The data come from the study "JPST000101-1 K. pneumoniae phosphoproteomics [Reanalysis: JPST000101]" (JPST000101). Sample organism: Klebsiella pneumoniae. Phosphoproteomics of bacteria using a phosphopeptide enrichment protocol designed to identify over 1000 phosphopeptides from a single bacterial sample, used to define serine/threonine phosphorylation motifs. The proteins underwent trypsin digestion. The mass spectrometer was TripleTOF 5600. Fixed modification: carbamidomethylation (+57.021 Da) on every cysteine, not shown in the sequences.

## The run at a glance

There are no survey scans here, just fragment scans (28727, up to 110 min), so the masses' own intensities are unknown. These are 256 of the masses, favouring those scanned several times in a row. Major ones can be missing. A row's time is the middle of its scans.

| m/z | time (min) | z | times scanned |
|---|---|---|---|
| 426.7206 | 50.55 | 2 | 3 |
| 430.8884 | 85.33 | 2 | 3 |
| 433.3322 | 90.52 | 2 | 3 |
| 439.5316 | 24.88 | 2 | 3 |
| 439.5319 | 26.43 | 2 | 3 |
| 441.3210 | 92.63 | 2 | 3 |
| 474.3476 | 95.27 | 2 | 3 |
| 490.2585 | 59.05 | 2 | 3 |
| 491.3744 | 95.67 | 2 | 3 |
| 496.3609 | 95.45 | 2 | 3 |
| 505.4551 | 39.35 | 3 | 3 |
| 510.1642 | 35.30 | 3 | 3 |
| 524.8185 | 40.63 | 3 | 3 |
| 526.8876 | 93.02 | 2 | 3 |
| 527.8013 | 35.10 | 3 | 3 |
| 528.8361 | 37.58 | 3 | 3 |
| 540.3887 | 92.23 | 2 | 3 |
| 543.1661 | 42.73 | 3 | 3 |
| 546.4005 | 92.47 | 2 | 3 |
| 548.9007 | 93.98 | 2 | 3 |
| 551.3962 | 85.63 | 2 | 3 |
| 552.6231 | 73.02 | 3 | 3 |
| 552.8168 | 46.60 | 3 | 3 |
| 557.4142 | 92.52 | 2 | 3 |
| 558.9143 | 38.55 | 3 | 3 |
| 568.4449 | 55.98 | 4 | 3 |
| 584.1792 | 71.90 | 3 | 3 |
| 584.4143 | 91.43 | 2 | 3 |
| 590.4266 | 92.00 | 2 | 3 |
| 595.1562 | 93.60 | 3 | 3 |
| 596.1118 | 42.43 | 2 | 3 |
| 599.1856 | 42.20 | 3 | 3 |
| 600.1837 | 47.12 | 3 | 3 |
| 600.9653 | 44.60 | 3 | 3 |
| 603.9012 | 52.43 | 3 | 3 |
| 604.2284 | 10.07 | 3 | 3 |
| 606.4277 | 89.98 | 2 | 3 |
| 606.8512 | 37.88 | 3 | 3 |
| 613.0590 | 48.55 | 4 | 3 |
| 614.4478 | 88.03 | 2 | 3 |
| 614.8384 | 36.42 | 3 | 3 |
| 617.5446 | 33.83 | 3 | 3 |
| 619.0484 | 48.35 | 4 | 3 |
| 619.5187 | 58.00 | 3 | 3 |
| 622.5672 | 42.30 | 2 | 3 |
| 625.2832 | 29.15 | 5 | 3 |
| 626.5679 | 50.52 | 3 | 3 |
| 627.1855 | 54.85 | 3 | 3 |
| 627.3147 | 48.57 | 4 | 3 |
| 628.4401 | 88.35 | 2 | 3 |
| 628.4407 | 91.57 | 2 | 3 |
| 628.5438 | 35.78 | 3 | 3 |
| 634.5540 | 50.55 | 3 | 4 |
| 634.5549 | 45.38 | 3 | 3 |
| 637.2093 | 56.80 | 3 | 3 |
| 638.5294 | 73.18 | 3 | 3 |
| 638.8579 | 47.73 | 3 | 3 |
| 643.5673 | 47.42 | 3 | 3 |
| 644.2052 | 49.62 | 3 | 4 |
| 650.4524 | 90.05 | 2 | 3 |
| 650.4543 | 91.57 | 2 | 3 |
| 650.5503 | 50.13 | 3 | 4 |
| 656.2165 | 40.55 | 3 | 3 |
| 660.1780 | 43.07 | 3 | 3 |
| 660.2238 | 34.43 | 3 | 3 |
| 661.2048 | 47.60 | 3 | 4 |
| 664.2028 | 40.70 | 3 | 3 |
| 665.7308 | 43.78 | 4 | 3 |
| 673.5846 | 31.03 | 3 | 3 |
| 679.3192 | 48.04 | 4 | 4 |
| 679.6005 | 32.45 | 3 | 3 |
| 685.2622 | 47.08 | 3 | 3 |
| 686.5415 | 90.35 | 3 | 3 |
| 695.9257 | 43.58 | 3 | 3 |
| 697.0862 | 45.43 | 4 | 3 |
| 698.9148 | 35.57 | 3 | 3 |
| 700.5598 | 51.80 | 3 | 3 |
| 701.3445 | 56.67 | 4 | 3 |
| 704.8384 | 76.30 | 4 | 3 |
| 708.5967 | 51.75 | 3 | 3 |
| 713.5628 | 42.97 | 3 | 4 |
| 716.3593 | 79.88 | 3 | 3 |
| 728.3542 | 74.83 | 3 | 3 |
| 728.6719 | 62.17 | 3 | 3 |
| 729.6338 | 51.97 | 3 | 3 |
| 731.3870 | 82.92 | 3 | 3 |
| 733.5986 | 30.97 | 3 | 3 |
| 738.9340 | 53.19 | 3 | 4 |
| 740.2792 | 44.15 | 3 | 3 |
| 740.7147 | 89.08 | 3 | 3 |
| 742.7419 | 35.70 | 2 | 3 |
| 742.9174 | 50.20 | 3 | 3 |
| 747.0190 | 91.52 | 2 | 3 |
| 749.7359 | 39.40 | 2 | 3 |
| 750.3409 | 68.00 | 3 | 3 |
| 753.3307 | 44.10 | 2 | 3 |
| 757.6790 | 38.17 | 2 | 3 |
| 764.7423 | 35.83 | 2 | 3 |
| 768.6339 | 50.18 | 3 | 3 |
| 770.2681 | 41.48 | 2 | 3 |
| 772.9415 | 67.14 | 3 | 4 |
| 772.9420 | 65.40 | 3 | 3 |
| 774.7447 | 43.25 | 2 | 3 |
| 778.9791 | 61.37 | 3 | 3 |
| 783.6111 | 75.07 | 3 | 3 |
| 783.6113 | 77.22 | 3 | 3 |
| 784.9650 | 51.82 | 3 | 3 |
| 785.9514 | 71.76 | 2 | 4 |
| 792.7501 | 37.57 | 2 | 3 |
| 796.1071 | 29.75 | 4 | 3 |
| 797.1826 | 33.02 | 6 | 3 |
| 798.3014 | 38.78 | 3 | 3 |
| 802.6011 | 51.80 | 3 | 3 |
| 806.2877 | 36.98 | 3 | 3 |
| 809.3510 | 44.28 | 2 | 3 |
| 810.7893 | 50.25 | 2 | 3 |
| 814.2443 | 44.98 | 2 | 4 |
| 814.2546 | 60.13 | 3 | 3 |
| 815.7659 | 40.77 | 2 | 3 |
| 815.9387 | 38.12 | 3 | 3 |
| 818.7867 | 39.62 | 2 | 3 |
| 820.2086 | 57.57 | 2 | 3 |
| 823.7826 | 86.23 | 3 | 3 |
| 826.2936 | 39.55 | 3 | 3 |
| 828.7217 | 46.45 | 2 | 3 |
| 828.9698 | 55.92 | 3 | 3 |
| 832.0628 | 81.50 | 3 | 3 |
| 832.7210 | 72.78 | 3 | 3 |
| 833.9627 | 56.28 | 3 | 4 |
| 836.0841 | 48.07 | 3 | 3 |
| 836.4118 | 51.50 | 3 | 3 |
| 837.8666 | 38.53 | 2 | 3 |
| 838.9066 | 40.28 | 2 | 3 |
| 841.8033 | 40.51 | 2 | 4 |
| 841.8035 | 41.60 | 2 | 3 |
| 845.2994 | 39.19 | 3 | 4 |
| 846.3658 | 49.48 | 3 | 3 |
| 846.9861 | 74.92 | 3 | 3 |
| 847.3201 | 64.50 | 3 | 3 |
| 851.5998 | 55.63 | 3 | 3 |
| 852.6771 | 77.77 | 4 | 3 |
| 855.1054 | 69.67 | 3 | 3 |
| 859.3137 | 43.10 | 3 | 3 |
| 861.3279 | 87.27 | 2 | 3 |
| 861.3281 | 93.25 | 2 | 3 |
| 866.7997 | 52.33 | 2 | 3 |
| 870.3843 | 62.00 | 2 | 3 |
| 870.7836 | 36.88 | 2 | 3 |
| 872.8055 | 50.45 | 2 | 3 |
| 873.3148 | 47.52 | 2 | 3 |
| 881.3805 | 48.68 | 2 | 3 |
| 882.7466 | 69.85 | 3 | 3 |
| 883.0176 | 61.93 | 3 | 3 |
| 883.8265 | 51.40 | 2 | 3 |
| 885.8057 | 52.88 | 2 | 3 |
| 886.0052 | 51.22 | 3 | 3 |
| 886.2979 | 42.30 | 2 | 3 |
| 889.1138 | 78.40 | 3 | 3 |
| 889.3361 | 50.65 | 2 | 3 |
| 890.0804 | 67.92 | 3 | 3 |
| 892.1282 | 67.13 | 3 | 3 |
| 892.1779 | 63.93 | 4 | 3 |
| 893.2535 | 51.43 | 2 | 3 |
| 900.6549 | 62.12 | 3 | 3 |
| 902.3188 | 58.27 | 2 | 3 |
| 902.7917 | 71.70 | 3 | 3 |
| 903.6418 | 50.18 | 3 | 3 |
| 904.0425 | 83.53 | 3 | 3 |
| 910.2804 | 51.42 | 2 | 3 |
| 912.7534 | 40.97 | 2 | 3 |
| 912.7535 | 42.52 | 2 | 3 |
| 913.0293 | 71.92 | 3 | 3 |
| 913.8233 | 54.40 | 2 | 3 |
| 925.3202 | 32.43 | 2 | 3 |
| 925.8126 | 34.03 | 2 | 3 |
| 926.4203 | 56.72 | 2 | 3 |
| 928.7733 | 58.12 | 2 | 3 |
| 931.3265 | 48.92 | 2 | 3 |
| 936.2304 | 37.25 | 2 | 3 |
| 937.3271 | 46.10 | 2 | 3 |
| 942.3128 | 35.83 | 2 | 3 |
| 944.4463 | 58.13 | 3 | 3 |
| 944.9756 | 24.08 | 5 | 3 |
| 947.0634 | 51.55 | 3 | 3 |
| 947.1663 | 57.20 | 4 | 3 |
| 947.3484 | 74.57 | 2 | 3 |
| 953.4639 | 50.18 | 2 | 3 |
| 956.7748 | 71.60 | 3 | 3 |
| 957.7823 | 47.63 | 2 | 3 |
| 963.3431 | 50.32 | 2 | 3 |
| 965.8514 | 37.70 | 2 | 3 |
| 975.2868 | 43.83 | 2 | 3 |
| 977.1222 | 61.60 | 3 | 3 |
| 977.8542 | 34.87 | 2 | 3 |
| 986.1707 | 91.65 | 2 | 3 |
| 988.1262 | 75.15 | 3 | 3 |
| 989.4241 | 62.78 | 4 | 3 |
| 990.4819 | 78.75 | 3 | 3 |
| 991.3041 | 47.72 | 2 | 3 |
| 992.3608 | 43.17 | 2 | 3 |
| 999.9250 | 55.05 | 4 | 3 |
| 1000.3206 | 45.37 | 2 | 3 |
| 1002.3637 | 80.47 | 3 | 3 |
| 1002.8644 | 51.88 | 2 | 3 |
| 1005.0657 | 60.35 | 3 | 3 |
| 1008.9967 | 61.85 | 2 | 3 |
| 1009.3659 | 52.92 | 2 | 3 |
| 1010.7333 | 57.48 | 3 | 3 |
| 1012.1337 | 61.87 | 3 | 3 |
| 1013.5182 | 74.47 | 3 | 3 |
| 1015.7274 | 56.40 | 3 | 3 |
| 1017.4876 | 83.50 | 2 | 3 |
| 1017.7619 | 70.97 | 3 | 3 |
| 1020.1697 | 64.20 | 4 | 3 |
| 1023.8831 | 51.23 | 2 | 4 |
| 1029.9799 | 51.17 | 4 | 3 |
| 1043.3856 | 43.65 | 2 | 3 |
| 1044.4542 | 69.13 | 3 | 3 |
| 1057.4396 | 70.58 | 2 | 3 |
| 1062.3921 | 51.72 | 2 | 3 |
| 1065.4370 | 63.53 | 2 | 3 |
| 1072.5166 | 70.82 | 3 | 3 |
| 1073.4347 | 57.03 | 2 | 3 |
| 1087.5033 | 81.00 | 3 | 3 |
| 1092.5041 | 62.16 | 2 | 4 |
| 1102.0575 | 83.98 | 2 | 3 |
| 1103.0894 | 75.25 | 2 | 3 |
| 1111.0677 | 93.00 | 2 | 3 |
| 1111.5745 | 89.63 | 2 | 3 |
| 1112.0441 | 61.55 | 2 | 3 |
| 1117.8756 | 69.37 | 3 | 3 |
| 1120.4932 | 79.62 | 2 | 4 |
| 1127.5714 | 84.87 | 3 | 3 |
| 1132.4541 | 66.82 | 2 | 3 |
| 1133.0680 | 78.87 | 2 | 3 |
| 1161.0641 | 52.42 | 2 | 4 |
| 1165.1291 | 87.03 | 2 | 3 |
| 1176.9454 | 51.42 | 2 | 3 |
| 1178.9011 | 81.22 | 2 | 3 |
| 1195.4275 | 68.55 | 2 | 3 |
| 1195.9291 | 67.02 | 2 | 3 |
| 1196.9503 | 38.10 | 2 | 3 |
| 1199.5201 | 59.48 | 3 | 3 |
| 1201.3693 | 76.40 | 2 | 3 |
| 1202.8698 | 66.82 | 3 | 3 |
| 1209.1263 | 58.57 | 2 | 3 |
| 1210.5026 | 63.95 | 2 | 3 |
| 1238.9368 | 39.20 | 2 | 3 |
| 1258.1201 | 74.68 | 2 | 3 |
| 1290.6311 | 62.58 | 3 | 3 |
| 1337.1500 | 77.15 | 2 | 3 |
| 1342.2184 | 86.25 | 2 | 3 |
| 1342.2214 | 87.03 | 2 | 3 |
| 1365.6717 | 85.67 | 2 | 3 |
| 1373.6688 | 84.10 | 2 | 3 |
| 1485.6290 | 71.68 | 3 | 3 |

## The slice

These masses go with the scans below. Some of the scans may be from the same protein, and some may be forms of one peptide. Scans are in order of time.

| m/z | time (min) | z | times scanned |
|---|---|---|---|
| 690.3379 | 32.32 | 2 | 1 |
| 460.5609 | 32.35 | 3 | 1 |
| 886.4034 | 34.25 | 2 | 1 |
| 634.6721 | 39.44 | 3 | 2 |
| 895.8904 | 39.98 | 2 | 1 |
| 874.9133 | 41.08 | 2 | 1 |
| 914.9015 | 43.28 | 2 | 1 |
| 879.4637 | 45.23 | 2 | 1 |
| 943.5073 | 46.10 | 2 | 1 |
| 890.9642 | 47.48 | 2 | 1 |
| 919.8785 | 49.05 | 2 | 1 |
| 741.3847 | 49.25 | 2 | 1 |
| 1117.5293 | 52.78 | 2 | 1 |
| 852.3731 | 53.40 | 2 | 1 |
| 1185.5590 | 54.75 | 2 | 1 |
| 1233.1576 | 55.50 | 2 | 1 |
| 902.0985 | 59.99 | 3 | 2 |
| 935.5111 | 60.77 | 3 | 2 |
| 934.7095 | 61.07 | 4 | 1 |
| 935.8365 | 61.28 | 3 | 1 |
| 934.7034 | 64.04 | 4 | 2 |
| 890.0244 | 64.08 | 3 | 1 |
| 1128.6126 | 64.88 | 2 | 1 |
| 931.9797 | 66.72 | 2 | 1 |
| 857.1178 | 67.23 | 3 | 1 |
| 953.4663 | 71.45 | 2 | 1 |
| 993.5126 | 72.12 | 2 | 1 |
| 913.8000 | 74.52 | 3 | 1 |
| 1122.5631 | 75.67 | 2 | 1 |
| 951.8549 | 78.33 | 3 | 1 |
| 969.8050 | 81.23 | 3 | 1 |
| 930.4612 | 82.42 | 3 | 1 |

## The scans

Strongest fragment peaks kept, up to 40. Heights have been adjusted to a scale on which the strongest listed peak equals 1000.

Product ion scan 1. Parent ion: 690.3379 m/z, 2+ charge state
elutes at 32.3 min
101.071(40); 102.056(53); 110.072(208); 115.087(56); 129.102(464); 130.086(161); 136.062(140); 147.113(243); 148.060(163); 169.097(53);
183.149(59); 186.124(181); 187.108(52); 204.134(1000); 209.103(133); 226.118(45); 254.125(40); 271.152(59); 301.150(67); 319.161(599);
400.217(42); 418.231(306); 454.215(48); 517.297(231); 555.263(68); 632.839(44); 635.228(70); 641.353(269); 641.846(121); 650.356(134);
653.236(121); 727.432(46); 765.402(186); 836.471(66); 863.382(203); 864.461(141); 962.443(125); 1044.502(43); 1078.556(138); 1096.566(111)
Top candidate: NRS(+79.97)NTPIVVDGK (95%); alternatively NRSNT(+79.97)PIVVDGK (5%)
The peaks do not settle the modification site.
From: Glucose-6-phosphate isomerase (pgi, A6TGT4)
Peak assignments, assuming the first:
101.071(40) <?>; 102.056(53) <?>; 110.072(208) <?>; 115.087(56) <?>; 129.102(464) <y1-H2O+>; 130.086(161) <y1-NH3+>; 136.062(140) <?>; 147.113(243) <y1+>; 148.060(163) <?>; 169.097(53) <?>;
183.149(59) <?>; 186.124(181) <y2-H2O+>; 187.108(52) <y2-NH3+>; 204.134(1000) <y2+>; 209.103(133) <?>; 226.118(45) <?>; 254.125(40) <b2-NH3+>; 271.152(59) <b2+>; 301.150(67) <y3-H2O+>; 319.161(599) <y3+>;
400.217(42) <y4-H2O+>; 418.231(306) <y4+>; 454.215(48) <b4-H3PO4+>; 517.297(231) <y5+>; 555.263(68) <y10++>; 632.839(44) <?>; 635.228(70) <b5-H2O+>; 641.353(269) <parent-H3PO4++>; 641.846(121) <?>; 650.356(134) <?>;
653.236(121) <b5+>; 727.432(46) <y7+>; 765.402(186) <b7-H3PO4+>; 836.471(66) <?>; 863.382(203) <b7+>; 864.461(141) <b8-H3PO4+>; 962.443(125) <b8+>; 1044.502(43) <b9-NH3+>; 1078.556(138) <b10-H3PO4+>; 1096.566(111) <?>

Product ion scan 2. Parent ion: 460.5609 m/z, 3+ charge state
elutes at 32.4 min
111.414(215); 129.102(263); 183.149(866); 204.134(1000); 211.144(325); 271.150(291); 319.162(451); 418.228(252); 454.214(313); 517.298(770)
Same neutral mass as scan 1, at another charge and at about the same time. Recurring here: that scan's b2+, y2+, y3+, y4+ and y5+.
Top candidate: NRS(+79.97)NTPIVVDGK (65%); alternatively NRSNT(+79.97)PIVVDGK (35%)
The peaks do not settle the modification site.
From: Glucose-6-phosphate isomerase (pgi, A6TGT4)
Peak assignments, assuming the first:
111.414(215) <?>; 129.102(263) <y1-H2O+>; 183.149(866) <int. PI-CO>; 204.134(1000) <y2+>; 211.144(325) <int. PI>; 271.150(291) <b2+>; 319.162(451) <y3+>; 418.228(252) <y4+>; 454.214(313) <b4-H3PO4+>; 517.298(770) <y5+>

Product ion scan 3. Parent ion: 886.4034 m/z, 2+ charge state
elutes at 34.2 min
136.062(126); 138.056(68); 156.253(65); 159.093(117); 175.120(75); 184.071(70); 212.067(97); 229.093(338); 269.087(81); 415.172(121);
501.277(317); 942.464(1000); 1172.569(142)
Top candidate: NNWGQTEPSQEPSAAR (90%)
From: ATP-dependent protease ATPase subunit HslU (hslU_1, A0A4P0XKM2)
Peak assignments:
136.062(126) <?>; 138.056(68) <?>; 156.253(65) <?>; 159.093(117) <imm W>; 175.120(75) <y1+>; 184.071(70) <?>; 212.067(97) <b2-NH3+>; 229.093(338) <b2+>; 269.087(81) <?>; 415.172(121) <b3+>;
501.277(317) <y5+>; 942.464(1000) <y9+>; 1172.569(142) <?>

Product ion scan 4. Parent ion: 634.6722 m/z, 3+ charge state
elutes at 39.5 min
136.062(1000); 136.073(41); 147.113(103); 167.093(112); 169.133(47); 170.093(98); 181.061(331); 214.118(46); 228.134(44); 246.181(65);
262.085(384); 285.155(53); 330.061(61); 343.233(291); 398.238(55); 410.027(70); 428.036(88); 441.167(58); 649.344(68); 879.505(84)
Top candidate: NM(+15.99)INVALNHGTLQHPVK (90%)
From: Small ribosomal subunit protein uS5 (rpsE, A6TEV5)
Peak assignments:
136.062(1000) <?>; 136.073(41) <?>; 147.113(103) <y1+>; 167.093(112) <?>; 169.133(47) <?>; 170.093(98) <?>; 181.061(331) <?>; 214.118(46) <?>; 228.134(44) <?>; 246.181(65) <y2+>;
262.085(384) <b2+>; 285.155(53) <int. NVA>; 330.061(61) <?>; 343.233(291) <y3+>; 398.238(55) <int. INVA>; 410.027(70) <?>; 428.036(88) <?>; 441.167(58) <?>; 649.344(68) <?>; 879.505(84) <y8+>

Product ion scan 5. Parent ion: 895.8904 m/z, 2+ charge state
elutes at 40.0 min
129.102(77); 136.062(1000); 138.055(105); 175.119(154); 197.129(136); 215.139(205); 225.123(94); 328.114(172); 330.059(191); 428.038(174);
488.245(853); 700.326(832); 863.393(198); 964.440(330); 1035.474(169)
Top candidate: ELEGPDDATYPDSPER (90%)
From: Cupin domain-containing protein (IE978_12740, A0A927HWC9)
Peak assignments:
129.102(77) <?>; 136.062(1000) <?>; 138.055(105) <?>; 175.119(154) <y1+>; 197.129(136) <?>; 215.139(205) <a2+>; 225.123(94) <b2-H2O+>; 328.114(172) <int. PDD>; 330.059(191) <?>; 428.038(174) <?>;
488.245(853) <y4+>; 700.326(832) <y6+>; 863.393(198) <y7+>; 964.440(330) <y8+>; 1035.474(169) <y9+>

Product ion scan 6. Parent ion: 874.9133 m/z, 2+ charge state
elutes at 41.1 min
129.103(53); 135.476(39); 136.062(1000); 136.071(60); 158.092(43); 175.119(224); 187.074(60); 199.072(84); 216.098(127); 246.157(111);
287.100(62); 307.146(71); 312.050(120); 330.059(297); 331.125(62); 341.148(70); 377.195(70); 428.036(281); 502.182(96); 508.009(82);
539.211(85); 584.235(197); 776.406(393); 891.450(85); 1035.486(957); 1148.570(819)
Top candidate: NTDNGVIGSDQTAVMAR (99%)
From: Spermidine/putrescine ABC transporter (SAMEA4364603_02102, A0A332I684)
Peak assignments:
129.103(53) <?>; 135.476(39) <?>; 136.062(1000) <?>; 136.071(60) <?>; 158.092(43) <y1-NH3+>; 175.119(224) <y1+>; 187.074(60) <?>; 199.072(84) <b2-NH3+>; 216.098(127) <b2+>; 246.157(111) <y2+>;
287.100(62) <int. DNG>; 307.146(71) <?>; 312.050(120) <?>; 330.059(297) <?>; 331.125(62) <b3+>; 341.148(70) <?>; 377.195(70) <y3+>; 428.036(281) <?>; 502.182(96) <b5+>; 508.009(82) <?>;
539.211(85) <?>; 584.235(197) <b6-NH3+>; 776.406(393) <y7+>; 891.450(85) <y8+>; 1035.486(957) <y10+>; 1148.570(819) <y11+>

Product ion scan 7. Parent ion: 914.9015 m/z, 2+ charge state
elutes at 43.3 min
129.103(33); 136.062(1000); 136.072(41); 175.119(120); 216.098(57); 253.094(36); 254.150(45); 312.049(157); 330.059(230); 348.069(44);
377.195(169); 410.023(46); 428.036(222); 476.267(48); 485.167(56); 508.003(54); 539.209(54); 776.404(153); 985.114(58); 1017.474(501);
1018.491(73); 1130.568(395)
Relative to scan 6, this peptide measures about 79.98 Da heavier. Shared peaks include that scan's b2+, y1+, y3+ and y7+.
Top candidate: NTDNGVIGS(+79.97)DQTAVMAR (85%)
From: Spermidine/putrescine ABC transporter (SAMEA4364603_02102, A0A332I684)
Peak assignments:
129.103(33) <?>; 136.062(1000) <?>; 136.072(41) <?>; 175.119(120) <y1+>; 216.098(57) <b2+>; 253.094(36) <?>; 254.150(45) <?>; 312.049(157) <?>; 330.059(230) <?>; 348.069(44) <?>;
377.195(169) <y3+>; 410.023(46) <?>; 428.036(222) <?>; 476.267(48) <y4+>; 485.167(56) <b5-NH3+>; 508.003(54) <?>; 539.209(54) <?>; 776.404(153) <y7+>; 985.114(58) <?>; 1017.474(501) <y10-H3PO4+>;
1018.491(73) <?>; 1130.568(395) <y11-H3PO4+>

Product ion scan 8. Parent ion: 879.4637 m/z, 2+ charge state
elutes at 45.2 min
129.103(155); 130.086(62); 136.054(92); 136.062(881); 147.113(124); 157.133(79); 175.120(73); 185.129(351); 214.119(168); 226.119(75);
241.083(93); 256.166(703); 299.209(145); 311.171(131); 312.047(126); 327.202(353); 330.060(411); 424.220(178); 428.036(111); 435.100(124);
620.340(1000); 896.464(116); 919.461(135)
Top candidate: IAAALGDNINGQPVNYK (90%)
From: M48 family metallopeptidase (H7U16_24945, A0A7X1HUX4)
Peak assignments:
129.103(155) <y1-H2O+>; 130.086(62) <y1-NH3+>; 136.054(92) <?>; 136.062(881) <?>; 147.113(124) <y1+>; 157.133(79) <a2+>; 175.120(73) <?>; 185.129(351) <b2+>; 214.119(168) <int. VN>; 226.119(75) <int. QP>;
241.083(93) <?>; 256.166(703) <b3+>; 299.209(145) <a4+>; 311.171(131) <int. PVN>; 312.047(126) <?>; 327.202(353) <b4+>; 330.060(411) <?>; 424.220(178) <y3+>; 428.036(111) <?>; 435.100(124) <?>;
620.340(1000) <y5+>; 896.464(116) <?>; 919.461(135) <y8+>

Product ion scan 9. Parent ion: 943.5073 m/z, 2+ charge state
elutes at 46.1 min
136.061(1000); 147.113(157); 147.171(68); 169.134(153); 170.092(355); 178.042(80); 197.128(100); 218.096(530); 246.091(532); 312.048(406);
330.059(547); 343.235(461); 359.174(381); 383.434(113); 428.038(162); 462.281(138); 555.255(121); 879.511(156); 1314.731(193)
Compared with scan 4, the neutral mass is about 15.99 Da lighter. Shared peaks include scan 4's y1+, y3+ and y8+. Moved by the same mass: that scan's b2+ to 246.09.
Top candidate: NMINVALNHGTLQHPVK (90%)
From: Small ribosomal subunit protein uS5 (rpsE, A6TEV5)
Peak assignments:
136.061(1000) <?>; 147.113(157) <y1+>; 147.171(68) <?>; 169.134(153) <int. PV-CO>; 170.092(355) <?>; 178.042(80) <?>; 197.128(100) <int. PV>; 218.096(530) <a2+>; 246.091(532) <b2+>; 312.048(406) <?>;
330.059(547) <?>; 343.235(461) <y3+>; 359.174(381) <b3+>; 383.434(113) <?>; 428.038(162) <?>; 462.281(138) <y4-H2O+>; 555.255(121) <b5-NH3+>; 879.511(156) <y8+>; 1314.731(193) <y12+>

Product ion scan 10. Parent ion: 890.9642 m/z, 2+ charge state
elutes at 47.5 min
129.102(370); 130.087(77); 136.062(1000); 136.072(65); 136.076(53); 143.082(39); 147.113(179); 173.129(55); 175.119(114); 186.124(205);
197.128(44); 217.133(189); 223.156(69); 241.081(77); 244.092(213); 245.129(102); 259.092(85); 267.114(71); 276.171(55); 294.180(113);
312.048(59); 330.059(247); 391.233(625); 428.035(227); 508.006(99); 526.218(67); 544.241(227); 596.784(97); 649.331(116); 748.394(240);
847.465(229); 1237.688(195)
Top candidate: DQGKDPATLEHVVPFK (90%)
From: Glucose-6-phosphate isomerase (pgi, A6TGT4)
Peak assignments:
129.102(370) <y1-H2O+>; 130.087(77) <y1-NH3+>; 136.062(1000) <?>; 136.072(65) <?>; 136.076(53) <?>; 143.082(39) <?>; 147.113(179) <y1+>; 173.129(55) <?>; 175.119(114) <?>; 186.124(205) <?>;
197.128(44) <?>; 217.133(189) <?>; 223.156(69) <?>; 241.081(77) <?>; 244.092(213) <b2+>; 245.129(102) <?>; 259.092(85) <?>; 267.114(71) <?>; 276.171(55) <y2-H2O+>; 294.180(113) <y2+>;
312.048(59) <?>; 330.059(247) <?>; 391.233(625) <y3+>; 428.035(227) <?>; 508.006(99) <?>; 526.218(67) <b5-H2O+>; 544.241(227) <b5+>; 596.784(97) <b11++>; 649.331(116) <int. PATLEH>; 748.394(240) <?>;
847.465(229) <?>; 1237.688(195) <y11+>

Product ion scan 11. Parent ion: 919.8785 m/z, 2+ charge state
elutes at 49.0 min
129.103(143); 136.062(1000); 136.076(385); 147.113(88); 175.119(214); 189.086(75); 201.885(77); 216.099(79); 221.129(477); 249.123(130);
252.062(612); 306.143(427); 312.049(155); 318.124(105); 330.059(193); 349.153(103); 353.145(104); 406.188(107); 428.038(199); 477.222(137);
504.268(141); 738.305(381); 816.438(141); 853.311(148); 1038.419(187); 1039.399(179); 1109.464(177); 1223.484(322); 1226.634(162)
Top candidate: TFGFYNAGQDCTAACR (90%)
From: Gamma-aminobutyraldehyde dehydrogenase (prr, A0AB74GSW1)
Peak assignments:
129.103(143) <?>; 136.062(1000) <?>; 136.076(385) <imm Y>; 147.113(88) <?>; 175.119(214) <y1+>; 189.086(75) <?>; 201.885(77) <?>; 216.099(79) <?>; 221.129(477) <a2+>; 249.123(130) <b2+>;
252.062(612) <?>; 306.143(427) <b3+>; 312.049(155) <?>; 318.124(105) <y2-NH3+>; 330.059(193) <?>; 349.153(103) <int. YNA>; 353.145(104) <?>; 406.188(107) <y3+>; 428.038(199) <?>; 477.222(137) <y4+>;
504.268(141) <?>; 738.305(381) <y6+>; 816.438(141) <?>; 853.311(148) <?>; 1038.419(187) <y9+>; 1039.399(179) <?>; 1109.464(177) <y10+>; 1223.484(322) <y11+>; 1226.634(162) <?>

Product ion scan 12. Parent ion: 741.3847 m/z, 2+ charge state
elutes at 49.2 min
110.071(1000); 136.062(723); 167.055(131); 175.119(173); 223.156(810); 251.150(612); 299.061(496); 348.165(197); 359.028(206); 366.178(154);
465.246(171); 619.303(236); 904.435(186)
Top candidate: HLDVLVADEDLSR (99%)
From: ATP-dependent protease ATPase subunit HslU (hslU_1, A0A4P0XKM2)
Peak assignments:
110.071(1000) <imm H>; 136.062(723) <?>; 167.055(131) <?>; 175.119(173) <y1+>; 223.156(810) <a2+>; 251.150(612) <b2+>; 299.061(496) <?>; 348.165(197) <b3-H2O+>; 359.028(206) <?>; 366.178(154) <b3+>;
465.246(171) <b4+>; 619.303(236) <y5+>; 904.435(186) <y8+>

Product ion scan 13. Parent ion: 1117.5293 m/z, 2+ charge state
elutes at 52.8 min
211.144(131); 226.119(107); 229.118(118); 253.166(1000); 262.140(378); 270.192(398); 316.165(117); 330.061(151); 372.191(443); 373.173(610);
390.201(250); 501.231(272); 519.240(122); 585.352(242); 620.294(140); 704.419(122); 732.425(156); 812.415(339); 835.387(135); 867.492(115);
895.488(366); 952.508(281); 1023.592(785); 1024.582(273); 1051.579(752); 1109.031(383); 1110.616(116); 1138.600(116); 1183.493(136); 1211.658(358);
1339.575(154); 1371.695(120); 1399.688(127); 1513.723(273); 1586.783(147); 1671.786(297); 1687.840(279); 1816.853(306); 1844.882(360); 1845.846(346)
Top candidate: IRPFAFYGVSTCNTTEQDK (99%)
From: Acid phosphatase (phoC, A6T7R8)
Peak assignments:
211.144(131) <?>; 226.119(107) <?>; 229.118(118) <?>; 253.166(1000) <b2-NH3+>; 262.140(378) <y2+>; 270.192(398) <b2+>; 316.165(117) <int. PFA>; 330.061(151) <?>; 372.191(443) <y3-H2O+>; 373.173(610) <y3-NH3+>;
390.201(250) <y3+>; 501.231(272) <y4-H2O+>; 519.240(122) <y4+>; 585.352(242) <b5+>; 620.294(140) <y5+>; 704.419(122) <?>; 732.425(156) <b6+>; 812.415(339) <?>; 835.387(135) <y7+>; 867.492(115) <a7+>;
895.488(366) <b7+>; 952.508(281) <b8+>; 1023.592(785) <?>; 1024.582(273) <?>; 1051.579(752) <b9+>; 1109.031(383) <parent-NH3++>; 1110.616(116) <a10+>; 1138.600(116) <b10+>; 1183.493(136) <y10+>; 1211.658(358) <?>;
1339.575(154) <y12+>; 1371.695(120) <a12+>; 1399.688(127) <b12+>; 1513.723(273) <b13+>; 1586.783(147) <?>; 1671.786(297) <?>; 1687.840(279) <?>; 1816.853(306) <?>; 1844.882(360) <b16+>; 1845.846(346) <?>

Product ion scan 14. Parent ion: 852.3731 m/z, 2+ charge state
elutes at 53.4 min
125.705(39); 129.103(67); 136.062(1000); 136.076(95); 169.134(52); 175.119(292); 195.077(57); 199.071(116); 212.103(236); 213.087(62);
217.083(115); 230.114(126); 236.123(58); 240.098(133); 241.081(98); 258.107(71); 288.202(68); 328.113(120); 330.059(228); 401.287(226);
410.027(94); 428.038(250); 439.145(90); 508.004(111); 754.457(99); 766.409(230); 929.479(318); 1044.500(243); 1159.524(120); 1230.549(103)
Top candidate: QESEADDYSYDLLR (99%)
From: M48 family metallopeptidase (H7U16_24945, A0A7X1HUX4)
Peak assignments:
125.705(39) <?>; 129.103(67) <?>; 136.062(1000) <?>; 136.076(95) <imm Y>; 169.134(52) <?>; 175.119(292) <y1+>; 195.077(57) <?>; 199.071(116) <int. ES-H2O>; 212.103(236) <?>; 213.087(62) <?>;
217.083(115) <int. ES>; 230.114(126) <a2+>; 236.123(58) <?>; 240.098(133) <b2-H2O+>; 241.081(98) <b2-NH3+>; 258.107(71) <b2+>; 288.202(68) <y2+>; 328.113(120) <b3-NH3+>; 330.059(228) <?>; 401.287(226) <y3+>;
410.027(94) <?>; 428.038(250) <?>; 439.145(90) <?>; 508.004(111) <?>; 754.457(99) <?>; 766.409(230) <y6+>; 929.479(318) <y7+>; 1044.500(243) <y8+>; 1159.524(120) <y9+>; 1230.549(103) <y10+>

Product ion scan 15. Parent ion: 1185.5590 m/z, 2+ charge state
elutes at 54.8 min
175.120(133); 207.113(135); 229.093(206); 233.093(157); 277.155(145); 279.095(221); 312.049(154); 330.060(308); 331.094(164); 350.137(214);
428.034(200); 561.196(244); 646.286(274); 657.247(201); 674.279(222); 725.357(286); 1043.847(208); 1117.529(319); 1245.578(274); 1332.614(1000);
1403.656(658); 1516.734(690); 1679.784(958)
Top candidate: YDANNIYLASQYTQTYNATR (99%)
From: Porin OmpC (FME62_07965, A0AAW9UTY2)
Peak assignments:
175.120(133) <y1+>; 207.113(135) <?>; 229.093(206) <int. NN>; 233.093(157) <?>; 277.155(145) <int. IY>; 279.095(221) <b2+>; 312.049(154) <?>; 330.060(308) <?>; 331.094(164) <?>; 350.137(214) <b3+>;
428.034(200) <?>; 561.196(244) <b5-NH3+>; 646.286(274) <?>; 657.247(201) <?>; 674.279(222) <b6-NH3+>; 725.357(286) <y6+>; 1043.847(208) <?>; 1117.529(319) <y9+>; 1245.578(274) <y10+>; 1332.614(1000) <y11+>;
1403.656(658) <y12+>; 1516.734(690) <y13+>; 1679.784(958) <y14+>

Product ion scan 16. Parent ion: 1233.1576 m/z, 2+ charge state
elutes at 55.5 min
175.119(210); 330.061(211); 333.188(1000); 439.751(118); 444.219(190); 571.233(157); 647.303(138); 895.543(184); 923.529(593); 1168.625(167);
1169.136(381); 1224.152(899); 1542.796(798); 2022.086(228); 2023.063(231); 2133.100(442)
Top candidate: EGTRPAVVIPTNEELVIAQDASR (90%)
From: Acetate kinase (ackA, A0A483U120)
Peak assignments:
175.119(210) <y1+>; 330.061(211) <?>; 333.188(1000) <y3+>; 439.751(118) <?>; 444.219(190) <b4+>; 571.233(157) <int. PTNEE>; 647.303(138) <y6+>; 895.543(184) <?>; 923.529(593) <b9+>; 1168.625(167) <y22++>;
1169.136(381) <y22++ 13C>; 1224.152(899) <parent-H2O++>; 1542.796(798) <?>; 2022.086(228) <y19+>; 2023.063(231) <?>; 2133.100(442) <b20+>

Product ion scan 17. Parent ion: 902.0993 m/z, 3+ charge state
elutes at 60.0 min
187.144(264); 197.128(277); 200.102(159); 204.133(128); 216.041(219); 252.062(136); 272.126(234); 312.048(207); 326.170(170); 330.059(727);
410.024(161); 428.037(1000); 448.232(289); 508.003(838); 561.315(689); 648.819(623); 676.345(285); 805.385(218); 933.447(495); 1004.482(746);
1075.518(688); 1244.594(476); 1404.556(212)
Top candidate: LTEAGATSAHYAAWAQAAQEDICLR (90%)
From: Ethanolamine utilization protein EutG (eutG_1, A0A377XDN8)
Peak assignments:
187.144(264) <a2+>; 197.128(277) <b2-H2O+>; 200.102(159) <int. AQ>; 204.133(128) <?>; 216.041(219) <?>; 252.062(136) <?>; 272.126(234) <?>; 312.048(207) <?>; 326.170(170) <b3-H2O+>; 330.059(727) <?>;
410.024(161) <?>; 428.037(1000) <?>; 448.232(289) <y3+>; 508.003(838) <?>; 561.315(689) <y4+>; 648.819(623) <?>; 676.345(285) <y5+>; 805.385(218) <y6+>; 933.447(495) <y7+>; 1004.482(746) <y8+>;
1075.518(688) <y9+>; 1244.594(476) <b13+>; 1404.556(212) <?>

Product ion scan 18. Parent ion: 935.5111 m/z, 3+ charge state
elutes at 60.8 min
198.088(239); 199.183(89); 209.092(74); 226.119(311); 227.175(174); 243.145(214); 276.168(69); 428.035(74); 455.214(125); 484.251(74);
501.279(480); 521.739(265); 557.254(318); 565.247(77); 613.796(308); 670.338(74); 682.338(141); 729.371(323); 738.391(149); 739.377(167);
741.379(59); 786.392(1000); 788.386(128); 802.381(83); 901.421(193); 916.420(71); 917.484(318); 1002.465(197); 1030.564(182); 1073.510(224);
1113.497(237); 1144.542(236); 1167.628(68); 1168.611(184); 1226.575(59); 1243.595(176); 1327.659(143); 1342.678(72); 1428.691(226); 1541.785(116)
Top candidate: ILNKPVEELNIITCHLGNGGSVSAIR (90%)
From: Acetate kinase (ackA, A0A483U120)
Peak assignments:
198.088(239) <?>; 199.183(89) <a2+>; 209.092(74) <?>; 226.119(311) <?>; 227.175(174) <b2+>; 243.145(214) <?>; 276.168(69) <?>; 428.035(74) <?>; 455.214(125) <?>; 484.251(74) <?>;
501.279(480) <?>; 521.739(265) <?>; 557.254(318) <?>; 565.247(77) <?>; 613.796(308) <?>; 670.338(74) <?>; 682.338(141) <?>; 729.371(323) <?>; 738.391(149) <?>; 739.377(167) <?>;
741.379(59) <?>; 786.392(1000) <?>; 788.386(128) <?>; 802.381(83) <?>; 901.421(193) <?>; 916.420(71) <?>; 917.484(318) <y10+>; 1002.465(197) <?>; 1030.564(182) <y11+>; 1073.510(224) <?>;
1113.497(237) <?>; 1144.542(236) <?>; 1167.628(68) <y12+>; 1168.611(184) <y22++>; 1226.575(59) <?>; 1243.595(176) <?>; 1327.659(143) <y13+>; 1342.678(72) <?>; 1428.691(226) <y14+>; 1541.785(116) <y15+>

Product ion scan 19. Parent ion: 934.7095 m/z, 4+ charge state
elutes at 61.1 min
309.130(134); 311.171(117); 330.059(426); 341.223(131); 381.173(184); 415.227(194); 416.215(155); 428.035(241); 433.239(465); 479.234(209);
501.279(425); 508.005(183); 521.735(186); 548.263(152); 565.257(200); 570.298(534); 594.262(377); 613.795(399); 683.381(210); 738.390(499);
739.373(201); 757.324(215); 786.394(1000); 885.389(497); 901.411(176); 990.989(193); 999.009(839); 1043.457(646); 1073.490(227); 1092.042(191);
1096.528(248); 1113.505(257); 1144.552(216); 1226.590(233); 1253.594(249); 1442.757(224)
Top candidate: NGHAVDYQTGPIIWGEPGTNGQHAFYQLIHQGTK selected as M+1 (90%)
From: Glucose-6-phosphate isomerase (pgi, A6TGT4)
Peak assignments:
309.130(134) <b3+>; 311.171(117) <?>; 330.059(426) <?>; 341.223(131) <?>; 381.173(184) <?>; 415.227(194) <y4-H2O+>; 416.215(155) <y4-NH3+>; 428.035(241) <?>; 433.239(465) <y4+>; 479.234(209) <b5+>;
501.279(425) <?>; 508.005(183) <?>; 521.735(186) <?>; 548.263(152) <?>; 565.257(200) <?>; 570.298(534) <y5+>; 594.262(377) <b6+>; 613.795(399) <?>; 683.381(210) <y6+>; 738.390(499) <?>;
739.373(201) <?>; 757.324(215) <b7+>; 786.394(1000) <?>; 885.389(497) <b8+>; 901.411(176) <?>; 990.989(193) <?>; 999.009(839) <y18++>; 1043.457(646) <b10+>; 1073.490(227) <?>; 1092.042(191) <y20++>;
1096.528(248) <?>; 1113.505(257) <?>; 1144.552(216) <?>; 1226.590(233) <?>; 1253.594(249) <b12+>; 1442.757(224) <y12+>

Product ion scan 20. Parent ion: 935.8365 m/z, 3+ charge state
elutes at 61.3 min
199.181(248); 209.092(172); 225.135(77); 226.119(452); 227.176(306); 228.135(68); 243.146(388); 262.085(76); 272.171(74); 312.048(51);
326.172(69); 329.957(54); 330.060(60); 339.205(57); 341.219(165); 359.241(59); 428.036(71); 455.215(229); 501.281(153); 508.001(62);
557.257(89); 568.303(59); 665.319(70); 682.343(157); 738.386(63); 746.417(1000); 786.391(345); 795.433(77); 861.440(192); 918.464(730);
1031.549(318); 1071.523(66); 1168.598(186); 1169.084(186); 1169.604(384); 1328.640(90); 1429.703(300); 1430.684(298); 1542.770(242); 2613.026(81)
Compared with scan 18, the neutral mass is about 0.98 Da heavier. Recurring here: that scan's b2+. Shifted by that mass: that scan's y10+ to 918.46, y11+ to 1031.55, y12+ to 1168.60, y13+ to 1328.64, y15+ to 1542.77.
Top candidate: ILNKPVEELNIITCHLGN(+0.98)GGSVSAIR (90%)
From: Acetate kinase (ackA, A0A483U120)
Peak assignments:
199.181(248) <a2+>; 209.092(172) <?>; 225.135(77) <?>; 226.119(452) <?>; 227.176(306) <b2+>; 228.135(68) <int. LN>; 243.146(388) <int. NK>; 262.085(76) <int. TC>; 272.171(74) <?>; 312.048(51) <?>;
326.172(69) <int. PVE>; 329.957(54) <?>; 330.060(60) <?>; 339.205(57) <?>; 341.219(165) <b3+>; 359.241(59) <y3+>; 428.036(71) <?>; 455.215(229) <int. PVEE>; 501.281(153) <?>; 508.001(62) <?>;
557.257(89) <?>; 568.303(59) <?>; 665.319(70) <?>; 682.343(157) <int. PVEELN>; 738.386(63) <?>; 746.417(1000) <y8+>; 786.391(345) <?>; 795.433(77) <?>; 861.440(192) <y9+>; 918.464(730) <y10+>;
1031.549(318) <y11+>; 1071.523(66) <?>; 1168.598(186) <y12+>; 1169.084(186) <?>; 1169.604(384) <?>; 1328.640(90) <y13+>; 1429.703(300) <?>; 1430.684(298) <?>; 1542.770(242) <y15+>; 2613.026(81) <?>

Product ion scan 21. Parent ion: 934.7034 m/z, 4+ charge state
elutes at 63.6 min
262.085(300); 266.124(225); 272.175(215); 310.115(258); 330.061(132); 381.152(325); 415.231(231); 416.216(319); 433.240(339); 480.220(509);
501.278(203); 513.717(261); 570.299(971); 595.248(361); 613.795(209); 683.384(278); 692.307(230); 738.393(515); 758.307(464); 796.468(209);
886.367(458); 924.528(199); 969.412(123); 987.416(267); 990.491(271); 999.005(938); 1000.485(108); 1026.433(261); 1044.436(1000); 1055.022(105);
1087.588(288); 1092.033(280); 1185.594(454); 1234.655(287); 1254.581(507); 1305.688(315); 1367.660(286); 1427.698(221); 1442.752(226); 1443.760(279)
Top candidate: N(+0.98)GHAVDYQTGPIIWGEPGTNGQHAFYQLIHQGTK (95%)
From: Glucose-6-phosphate isomerase (pgi, A6TGT4)
Peak assignments:
262.085(300) <?>; 266.124(225) <int. QH>; 272.175(215) <?>; 310.115(258) <b3+>; 330.061(132) <?>; 381.152(325) <b4+>; 415.231(231) <y4-H2O+>; 416.216(319) <y4-NH3+>; 433.240(339) <y4+>; 480.220(509) <b5+>;
501.278(203) <?>; 513.717(261) <b10-H2O++>; 570.299(971) <y5+>; 595.248(361) <b6+>; 613.795(209) <?>; 683.384(278) <y6+>; 692.307(230) <?>; 738.393(515) <?>; 758.307(464) <b7+>; 796.468(209) <y7+>;
886.367(458) <b8+>; 924.528(199) <y8+>; 969.412(123) <b9-H2O+>; 987.416(267) <b9+>; 990.491(271) <y18-NH3++>; 999.005(938) <y18++>; 1000.485(108) <?>; 1026.433(261) <b10-H2O+>; 1044.436(1000) <b10+>; 1055.022(105) <y19-NH3++>;
1087.588(288) <y9+>; 1092.033(280) <y20++>; 1185.594(454) <?>; 1234.655(287) <y10+>; 1254.581(507) <b12+>; 1305.688(315) <y11+>; 1367.660(286) <b13+>; 1427.698(221) <?>; 1442.752(226) <y12+>; 1443.760(279) <y12+ 13C>

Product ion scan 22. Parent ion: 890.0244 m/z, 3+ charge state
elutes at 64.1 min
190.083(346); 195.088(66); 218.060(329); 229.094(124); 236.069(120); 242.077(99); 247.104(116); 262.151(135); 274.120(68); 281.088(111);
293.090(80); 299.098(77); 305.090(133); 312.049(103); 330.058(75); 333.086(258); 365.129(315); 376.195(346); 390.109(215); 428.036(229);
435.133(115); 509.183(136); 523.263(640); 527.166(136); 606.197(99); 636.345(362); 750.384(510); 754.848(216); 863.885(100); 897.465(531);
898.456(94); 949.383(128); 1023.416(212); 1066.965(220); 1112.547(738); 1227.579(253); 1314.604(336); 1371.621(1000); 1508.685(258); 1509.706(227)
Top candidate: DGCGFSFGDGCHGSDSQFNLFNSR (99%)
From: Respiratory nitrate reductase subunit beta (narH_2, A0A2X3CV88) (or a close relative)
Peak assignments:
190.083(346) <?>; 195.088(66) <int. HG>; 218.060(329) <int. GC>; 229.094(124) <?>; 236.069(120) <?>; 242.077(99) <?>; 247.104(116) <?>; 262.151(135) <y2+>; 274.120(68) <?>; 281.088(111) <?>;
293.090(80) <?>; 299.098(77) <?>; 305.090(133) <a3+>; 312.049(103) <?>; 330.058(75) <?>; 333.086(258) <b3+>; 365.129(315) <int. CGF>; 376.195(346) <y3+>; 390.109(215) <b4+>; 428.036(229) <?>;
435.133(115) <?>; 509.183(136) <?>; 523.263(640) <y4+>; 527.166(136) <?>; 606.197(99) <b6-H2O+>; 636.345(362) <y5+>; 750.384(510) <y6+>; 754.848(216) <y13++>; 863.885(100) <?>; 897.465(531) <y7+>;
898.456(94) <?>; 949.383(128) <y17++>; 1023.416(212) <?>; 1066.965(220) <?>; 1112.547(738) <y9+>; 1227.579(253) <y10+>; 1314.604(336) <y11+>; 1371.621(1000) <y12+>; 1508.685(258) <y13+>; 1509.706(227) <?>

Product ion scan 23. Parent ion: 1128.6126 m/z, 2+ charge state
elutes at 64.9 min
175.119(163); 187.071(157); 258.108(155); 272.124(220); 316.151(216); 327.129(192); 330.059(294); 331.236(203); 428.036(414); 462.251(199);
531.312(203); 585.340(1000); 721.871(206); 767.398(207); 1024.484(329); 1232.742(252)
Top candidate: DAASFAPLHNPAHLIGIAEALK (90%)
From: Acetate kinase (ackA, A0A483U120)
Peak assignments:
175.119(163) <?>; 187.071(157) <b2+>; 258.108(155) <b3+>; 272.124(220) <int. AEA>; 316.151(216) <?>; 327.129(192) <b4-H2O+>; 330.059(294) <?>; 331.236(203) <y3+>; 428.036(414) <?>; 462.251(199) <?>;
531.312(203) <y5+>; 585.340(1000) <?>; 721.871(206) <b14++>; 767.398(207) <?>; 1024.484(329) <b10+>; 1232.742(252) <y12+>

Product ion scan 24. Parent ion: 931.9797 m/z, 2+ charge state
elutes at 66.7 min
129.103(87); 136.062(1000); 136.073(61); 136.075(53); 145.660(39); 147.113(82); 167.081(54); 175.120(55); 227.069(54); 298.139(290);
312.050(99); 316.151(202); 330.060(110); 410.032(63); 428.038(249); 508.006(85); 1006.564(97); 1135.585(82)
Top candidate: DSLVQNAEALQTFDALK (90%)
From: L-lactate dehydrogenase (lldD, A6TFK0)
Peak assignments:
129.103(87) <y1-H2O+>; 136.062(1000) <?>; 136.073(61) <?>; 136.075(53) <?>; 145.660(39) <?>; 147.113(82) <y1+>; 167.081(54) <?>; 175.120(55) <?>; 227.069(54) <?>; 298.139(290) <b3-H2O+>;
312.050(99) <?>; 316.151(202) <b3+>; 330.060(110) <?>; 410.032(63) <?>; 428.038(249) <?>; 508.006(85) <?>; 1006.564(97) <y9+>; 1135.585(82) <y10+>

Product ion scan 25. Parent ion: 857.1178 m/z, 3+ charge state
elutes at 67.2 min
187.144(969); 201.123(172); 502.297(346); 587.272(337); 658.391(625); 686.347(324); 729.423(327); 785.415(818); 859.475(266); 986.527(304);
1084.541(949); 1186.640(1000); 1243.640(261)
Top candidate: RVESDVVNQGWISLQEAGVVIDR (90%)
From: Bifunctional ligase/repressor BirA (birA, A0ABD7NZ90)
Peak assignments:
187.144(969) <?>; 201.123(172) <int. IS>; 502.297(346) <y4+>; 587.272(337) <b5+>; 658.391(625) <y6+>; 686.347(324) <b6+>; 729.423(327) <y7+>; 785.415(818) <b7+>; 859.475(266) <?>; 986.527(304) <y9+>;
1084.541(949) <b10+>; 1186.640(1000) <y11+>; 1243.640(261) <?>

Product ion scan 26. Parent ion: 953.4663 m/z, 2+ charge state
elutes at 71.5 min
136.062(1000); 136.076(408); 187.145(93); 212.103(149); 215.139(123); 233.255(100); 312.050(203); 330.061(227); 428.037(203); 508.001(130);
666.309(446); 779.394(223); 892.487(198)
Top candidate: ITSGPNWEEILGGEFEK (90%)
From: Respiratory nitrate reductase subunit beta (narH_2, A0A2X3CV88)
Peak assignments:
136.062(1000) <?>; 136.076(408) <?>; 187.145(93) <a2+>; 212.103(149) <?>; 215.139(123) <b2+>; 233.255(100) <?>; 312.050(203) <?>; 330.061(227) <?>; 428.037(203) <?>; 508.001(130) <?>;
666.309(446) <y6+>; 779.394(223) <y7+>; 892.487(198) <y8+>

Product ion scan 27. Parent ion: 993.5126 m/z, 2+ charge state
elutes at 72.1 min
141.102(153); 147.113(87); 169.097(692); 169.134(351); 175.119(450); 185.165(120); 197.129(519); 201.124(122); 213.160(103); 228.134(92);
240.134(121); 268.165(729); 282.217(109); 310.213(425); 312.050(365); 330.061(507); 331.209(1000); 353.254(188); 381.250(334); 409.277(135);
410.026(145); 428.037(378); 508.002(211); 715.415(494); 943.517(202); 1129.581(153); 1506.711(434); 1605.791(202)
Top candidate: APVIVFDDADIDAVVDGVR (99%)
From: Gamma-aminobutyraldehyde dehydrogenase (prr, A0AB74GSW1)
Peak assignments:
141.102(153) <a2+>; 147.113(87) <?>; 169.097(692) <b2+>; 169.134(351) <int. PV-CO>; 175.119(450) <y1+>; 185.165(120) <int. VI-CO>; 197.129(519) <int. PV>; 201.124(122) <?>; 213.160(103) <int. VI>; 228.134(92) <?>;
240.134(121) <?>; 268.165(729) <b3+>; 282.217(109) <?>; 310.213(425) <int. PVI>; 312.050(365) <?>; 330.061(507) <?>; 331.209(1000) <y3+>; 353.254(188) <a4+>; 381.250(334) <b4+>; 409.277(135) <?>;
410.026(145) <?>; 428.037(378) <?>; 508.002(211) <?>; 715.415(494) <y7+>; 943.517(202) <y9+>; 1129.581(153) <y11+>; 1506.711(434) <y14+>; 1605.791(202) <y15+>

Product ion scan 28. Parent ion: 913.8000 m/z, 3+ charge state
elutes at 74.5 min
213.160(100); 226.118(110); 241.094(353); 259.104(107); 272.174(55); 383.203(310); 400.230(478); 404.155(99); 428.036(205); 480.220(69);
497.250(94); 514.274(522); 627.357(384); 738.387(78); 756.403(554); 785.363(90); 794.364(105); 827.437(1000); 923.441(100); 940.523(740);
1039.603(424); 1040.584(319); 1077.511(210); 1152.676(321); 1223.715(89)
Top candidate: NGSYPSGHTSIGWATALVLAEINPQR (90%)
From: Acid phosphatase (phoC, A6T7R8)
Peak assignments:
213.160(100) <int. LV>; 226.118(110) <int. PQ>; 241.094(353) <b3-H2O+>; 259.104(107) <b3+>; 272.174(55) <?>; 383.203(310) <y3-NH3+>; 400.230(478) <y3+>; 404.155(99) <b4-H2O+>; 428.036(205) <?>; 480.220(69) <int. PSGHT>;
497.250(94) <y4-NH3+>; 514.274(522) <y4+>; 627.357(384) <y5+>; 738.387(78) <y6-H2O+>; 756.403(554) <y6+>; 785.363(90) <b16-H2O++>; 794.364(105) <b16++>; 827.437(1000) <y7+>; 923.441(100) <?>; 940.523(740) <y8+>;
1039.603(424) <?>; 1040.584(319) <?>; 1077.511(210) <?>; 1152.676(321) <y10+>; 1223.715(89) <y11+>

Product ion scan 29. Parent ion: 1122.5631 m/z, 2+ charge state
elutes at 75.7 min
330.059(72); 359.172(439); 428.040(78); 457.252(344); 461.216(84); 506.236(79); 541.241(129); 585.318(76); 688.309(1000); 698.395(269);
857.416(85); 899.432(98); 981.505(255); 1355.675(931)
Top candidate: QAPFNFALPYNPADIQPNAR (90%)
From: Glycoprotein-polysaccharide metabolism (BANRA_00566, W9BEM8)
Peak assignments:
330.059(72) <?>; 359.172(439) <int. PFN>; 428.040(78) <?>; 457.252(344) <y4+>; 461.216(84) <?>; 506.236(79) <int. PFNF>; 541.241(129) <b5-NH3+>; 585.318(76) <y5+>; 688.309(1000) <b6-NH3+>; 698.395(269) <y6+>;
857.416(85) <?>; 899.432(98) <?>; 981.505(255) <y9+>; 1355.675(931) <y12+>

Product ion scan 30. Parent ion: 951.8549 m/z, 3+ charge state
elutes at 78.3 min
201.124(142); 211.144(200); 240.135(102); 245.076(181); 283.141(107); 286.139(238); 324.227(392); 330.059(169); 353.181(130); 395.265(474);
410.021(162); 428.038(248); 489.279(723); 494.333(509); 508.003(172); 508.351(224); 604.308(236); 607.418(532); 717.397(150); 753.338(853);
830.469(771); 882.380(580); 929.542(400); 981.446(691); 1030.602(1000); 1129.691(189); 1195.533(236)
Top candidate: LPLIAVPTTAGTGSETTNVTVIIDAVSGR (90%)
From: Ethanolamine utilization protein EutG (eutG_1, A0A377XDN8)
Peak assignments:
201.124(142) <int. VT>; 211.144(200) <b2+>; 240.135(102) <?>; 245.076(181) <?>; 283.141(107) <?>; 286.139(238) <?>; 324.227(392) <b3+>; 330.059(169) <?>; 353.181(130) <?>; 395.265(474) <int. PLIA>;
410.021(162) <?>; 428.038(248) <?>; 489.279(723) <y5+>; 494.333(509) <int. PLIAV>; 508.003(172) <?>; 508.351(224) <b5+>; 604.308(236) <y6+>; 607.418(532) <b6+>; 717.397(150) <y7+>; 753.338(853) <?>;
830.469(771) <y8+>; 882.380(580) <?>; 929.542(400) <y9+>; 981.446(691) <?>; 1030.602(1000) <y10+>; 1129.691(189) <?>; 1195.533(236) <?>
Likely interfering peptide: EGVITVEDGTGLEDELDVVEGMQFDR/3 at m/z 951.44, with b3+ 286.14, y6+ 753.34, y7+ 882.38, y8+ 981.45

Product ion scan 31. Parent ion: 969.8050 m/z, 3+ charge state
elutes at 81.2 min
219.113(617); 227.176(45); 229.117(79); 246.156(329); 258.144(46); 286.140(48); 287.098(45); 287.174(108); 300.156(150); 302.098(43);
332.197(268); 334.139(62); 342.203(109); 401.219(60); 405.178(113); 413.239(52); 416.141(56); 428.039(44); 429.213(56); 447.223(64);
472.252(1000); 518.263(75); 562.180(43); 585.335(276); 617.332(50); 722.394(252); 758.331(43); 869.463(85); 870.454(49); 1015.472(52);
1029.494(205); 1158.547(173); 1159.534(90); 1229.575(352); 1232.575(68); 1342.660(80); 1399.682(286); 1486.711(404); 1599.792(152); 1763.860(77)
Top candidate: FAILDAVNGDEYLSGLAECFHLPEAR (98%)
From: Acetate kinase (ackA, A0A483U120)
Peak assignments:
219.113(617) <b2+>; 227.176(45) <int. IL>; 229.117(79) <int. LD>; 246.156(329) <y2+>; 258.144(46) <int. LSG>; 286.140(48) <int. DAV>; 287.098(45) <int. NGD>; 287.174(108) <?>; 300.156(150) <int. LDA>; 302.098(43) <int. GDE>;
332.197(268) <b3+>; 334.139(62) <?>; 342.203(109) <int. ILD>; 401.219(60) <?>; 405.178(113) <?>; 413.239(52) <int. AILD>; 416.141(56) <int. NGDE>; 428.039(44) <?>; 429.213(56) <?>; 447.223(64) <?>;
472.252(1000) <y4+>; 518.263(75) <?>; 562.180(43) <?>; 585.335(276) <y5+>; 617.332(50) <?>; 722.394(252) <y6+>; 758.331(43) <?>; 869.463(85) <y7+>; 870.454(49) <?>; 1015.472(52) <?>;
1029.494(205) <y8+>; 1158.547(173) <y9+>; 1159.534(90) <?>; 1229.575(352) <y10+>; 1232.575(68) <?>; 1342.660(80) <y11+>; 1399.682(286) <y12+>; 1486.711(404) <y13+>; 1599.792(152) <y14+>; 1763.860(77) <?>

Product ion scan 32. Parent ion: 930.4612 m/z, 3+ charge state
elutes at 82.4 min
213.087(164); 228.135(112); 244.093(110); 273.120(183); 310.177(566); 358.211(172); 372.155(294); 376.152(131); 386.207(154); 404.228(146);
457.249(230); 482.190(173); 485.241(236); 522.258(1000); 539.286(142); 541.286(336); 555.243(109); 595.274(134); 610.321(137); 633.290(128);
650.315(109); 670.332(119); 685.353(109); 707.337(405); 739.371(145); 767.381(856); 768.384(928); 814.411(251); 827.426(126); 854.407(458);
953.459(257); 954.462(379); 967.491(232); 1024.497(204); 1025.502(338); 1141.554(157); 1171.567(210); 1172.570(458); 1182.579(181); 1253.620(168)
Top candidate: ASNIGEIAAAGADM(+15.99)FVAGSAIFGQPDYK selected as M+2 (90%)
From: Ribulose-phosphate 3-epimerase (rpe, A0AB74QL09)
Peak assignments:
213.087(164) <?>; 228.135(112) <int. VAG>; 244.093(110) <int. GAD>; 273.120(183) <b3+>; 310.177(566) <y2+>; 358.211(172) <a4+>; 372.155(294) <?>; 376.152(131) <int. PDY>; 386.207(154) <b4+>; 404.228(146) <?>;
457.249(230) <?>; 482.190(173) <?>; 485.241(236) <?>; 522.258(1000) <y4+>; 539.286(142) <?>; 541.286(336) <?>; 555.243(109) <b6-NH3+>; 595.274(134) <?>; 610.321(137) <?>; 633.290(128) <y5-NH3+>;
650.315(109) <y5+>; 670.332(119) <?>; 685.353(109) <b7+>; 707.337(405) <y6+>; 739.371(145) <b8-NH3+>; 767.381(856) <?>; 768.384(928) <?>; 814.411(251) <?>; 827.426(126) <b9+>; 854.407(458) <y7+>;
953.459(257) <?>; 954.462(379) <?>; 967.491(232) <y8+>; 1024.497(204) <?>; 1025.502(338) <?>; 1141.554(157) <b13+>; 1171.567(210) <?>; 1172.570(458) <?>; 1182.579(181) <y11+>; 1253.620(168) <y12+>

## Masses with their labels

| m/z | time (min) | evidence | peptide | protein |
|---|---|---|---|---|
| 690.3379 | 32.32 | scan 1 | NRS(+79.97)NTPIVVDGK (site uncertain) | pgi |
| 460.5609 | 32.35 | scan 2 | NRS(+79.97)NTPIVVDGK (site uncertain) | pgi |
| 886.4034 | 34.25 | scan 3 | NNWGQTEPSQEPSAAR | ATP-dependent protease ATPase subunit HslU (A0A4P0XKM2) |
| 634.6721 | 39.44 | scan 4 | NM(+15.99)INVALNHGTLQHPVK | rpsE |
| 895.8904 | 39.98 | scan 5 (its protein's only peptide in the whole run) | ELEGPDDATYPDSPER | Cupin domain-containing protein (A0A927HWC9) (rests on one peptide) |
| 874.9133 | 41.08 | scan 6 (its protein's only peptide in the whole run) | NTDNGVIGSDQTAVMAR | Spermidine/putrescine ABC transporter (A0A332I684) (rests on one peptide) |
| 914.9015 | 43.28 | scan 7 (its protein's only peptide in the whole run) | NTDNGVIGS(+79.97)DQTAVMAR | Spermidine/putrescine ABC transporter (A0A332I684) (rests on one peptide) |
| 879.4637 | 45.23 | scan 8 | IAAALGDNINGQPVNYK | M48 family metallopeptidase (A0A7X1HUX4) |
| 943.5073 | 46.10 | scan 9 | NMINVALNHGTLQHPVK | rpsE |
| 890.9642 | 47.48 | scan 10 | DQGKDPATLEHVVPFK | pgi |
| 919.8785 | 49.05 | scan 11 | TFGFYNAGQDCTAACR | prr |
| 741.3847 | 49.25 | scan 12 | HLDVLVADEDLSR | ATP-dependent protease ATPase subunit HslU (A0A4P0XKM2) |
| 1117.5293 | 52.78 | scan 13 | IRPFAFYGVSTCNTTEQDK | phoC |
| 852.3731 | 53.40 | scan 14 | QESEADDYSYDLLR | M48 family metallopeptidase (A0A7X1HUX4) |
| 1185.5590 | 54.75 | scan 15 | YDANNIYLASQYTQTYNATR | Porin OmpC (A0AAW9UTY2) |
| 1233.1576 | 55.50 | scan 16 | EGTRPAVVIPTNEELVIAQDASR | ackA |
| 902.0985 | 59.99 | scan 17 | LTEAGATSAHYAAWAQAAQEDICLR | Ethanolamine utilization protein EutG (A0A377XDN8) |
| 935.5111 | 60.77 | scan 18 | ILNKPVEELNIITCHLGNGGSVSAIR | ackA |
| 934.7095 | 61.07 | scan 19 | NGHAVDYQTGPIIWGEPGTNGQHAFYQLIHQGTK selected as M+1 | pgi |
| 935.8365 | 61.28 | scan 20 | ILNKPVEELNIITCHLGN(+0.98)GGSVSAIR | ackA |
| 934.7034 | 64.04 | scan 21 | N(+0.98)GHAVDYQTGPIIWGEPGTNGQHAFYQLIHQGTK | pgi |
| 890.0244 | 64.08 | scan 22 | DGCGFSFGDGCHGSDSQFNLFNSR | Respiratory nitrate reductase subunit beta (A0A2X3CV88) (or a close relative) |
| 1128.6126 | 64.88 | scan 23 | DAASFAPLHNPAHLIGIAEALK | ackA |
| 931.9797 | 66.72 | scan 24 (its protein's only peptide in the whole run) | DSLVQNAEALQTFDALK | lldD (rests on one peptide) |
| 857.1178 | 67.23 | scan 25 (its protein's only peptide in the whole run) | RVESDVVNQGWISLQEAGVVIDR | birA (rests on one peptide) |
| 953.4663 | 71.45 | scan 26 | ITSGPNWEEILGGEFEK | Respiratory nitrate reductase subunit beta (A0A2X3CV88) |
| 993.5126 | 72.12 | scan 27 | APVIVFDDADIDAVVDGVR | prr |
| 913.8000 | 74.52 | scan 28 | NGSYPSGHTSIGWATALVLAEINPQR | phoC |
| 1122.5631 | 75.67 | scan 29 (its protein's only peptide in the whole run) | QAPFNFALPYNPADIQPNAR | Glycoprotein-polysaccharide metabolism (W9BEM8) (rests on one peptide) |
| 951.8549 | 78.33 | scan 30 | LPLIAVPTTAGTGSETTNVTVIIDAVSGR | Ethanolamine utilization protein EutG (A0A377XDN8) |
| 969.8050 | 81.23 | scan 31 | FAILDAVNGDEYLSGLAECFHLPEAR | ackA |
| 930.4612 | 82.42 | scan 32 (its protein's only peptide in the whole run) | ASNIGEIAAAGADM(+15.99)FVAGSAIFGQPDYK selected as M+2 | rpe (rests on one peptide) |

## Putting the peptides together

- Scans 1, 2, 10, 19 and 21: 3 peptides of Glucose-6-phosphate isomerase (pgi, A6TGT4). These scans cover residues 103-114, 364-397 and 446-461 of its 549 residues.
- Scans 3 and 12: 2 peptides of ATP-dependent protease ATPase subunit HslU (hslU_1, A0A4P0XKM2). These scans cover residues 53-68 and 341-353 of its 356 residues.
- Scans 8 and 14: 2 peptides of M48 family metallopeptidase (H7U16_24945, A0A7X1HUX4). These scans cover residues 76-92 and 188-201 of its 252 residues.
- Scans 11 and 27: 2 peptides of Gamma-aminobutyraldehyde dehydrogenase (prr, A0AB74GSW1). These scans cover residues 251-285 of its 475 residues.
- Scans 13 and 28: 2 peptides of Acid phosphatase (phoC, A6T7R8). These scans cover residues 139-157 and 161-186 of its 248 residues.
- Scans 16, 18, 20, 23 and 31: 4 peptides of Acetate kinase (ackA, A0A483U120). These scans cover residues 18-43, 115-136, 196-221 and 375-397 of its 400 residues.
- Scans 17 and 30: 2 peptides of Ethanolamine utilization protein EutG (eutG_1, A0A377XDN8). These scans cover residues 224-252 and 427-451 of its 470 residues.
- Scans 22 and 26: 2 peptides of Respiratory nitrate reductase subunit beta (narH_2, A0A2X3CV88). These scans cover residues 60-76 and 396-419 of its 434 residues. 1 of the peptides could also come from a close relative.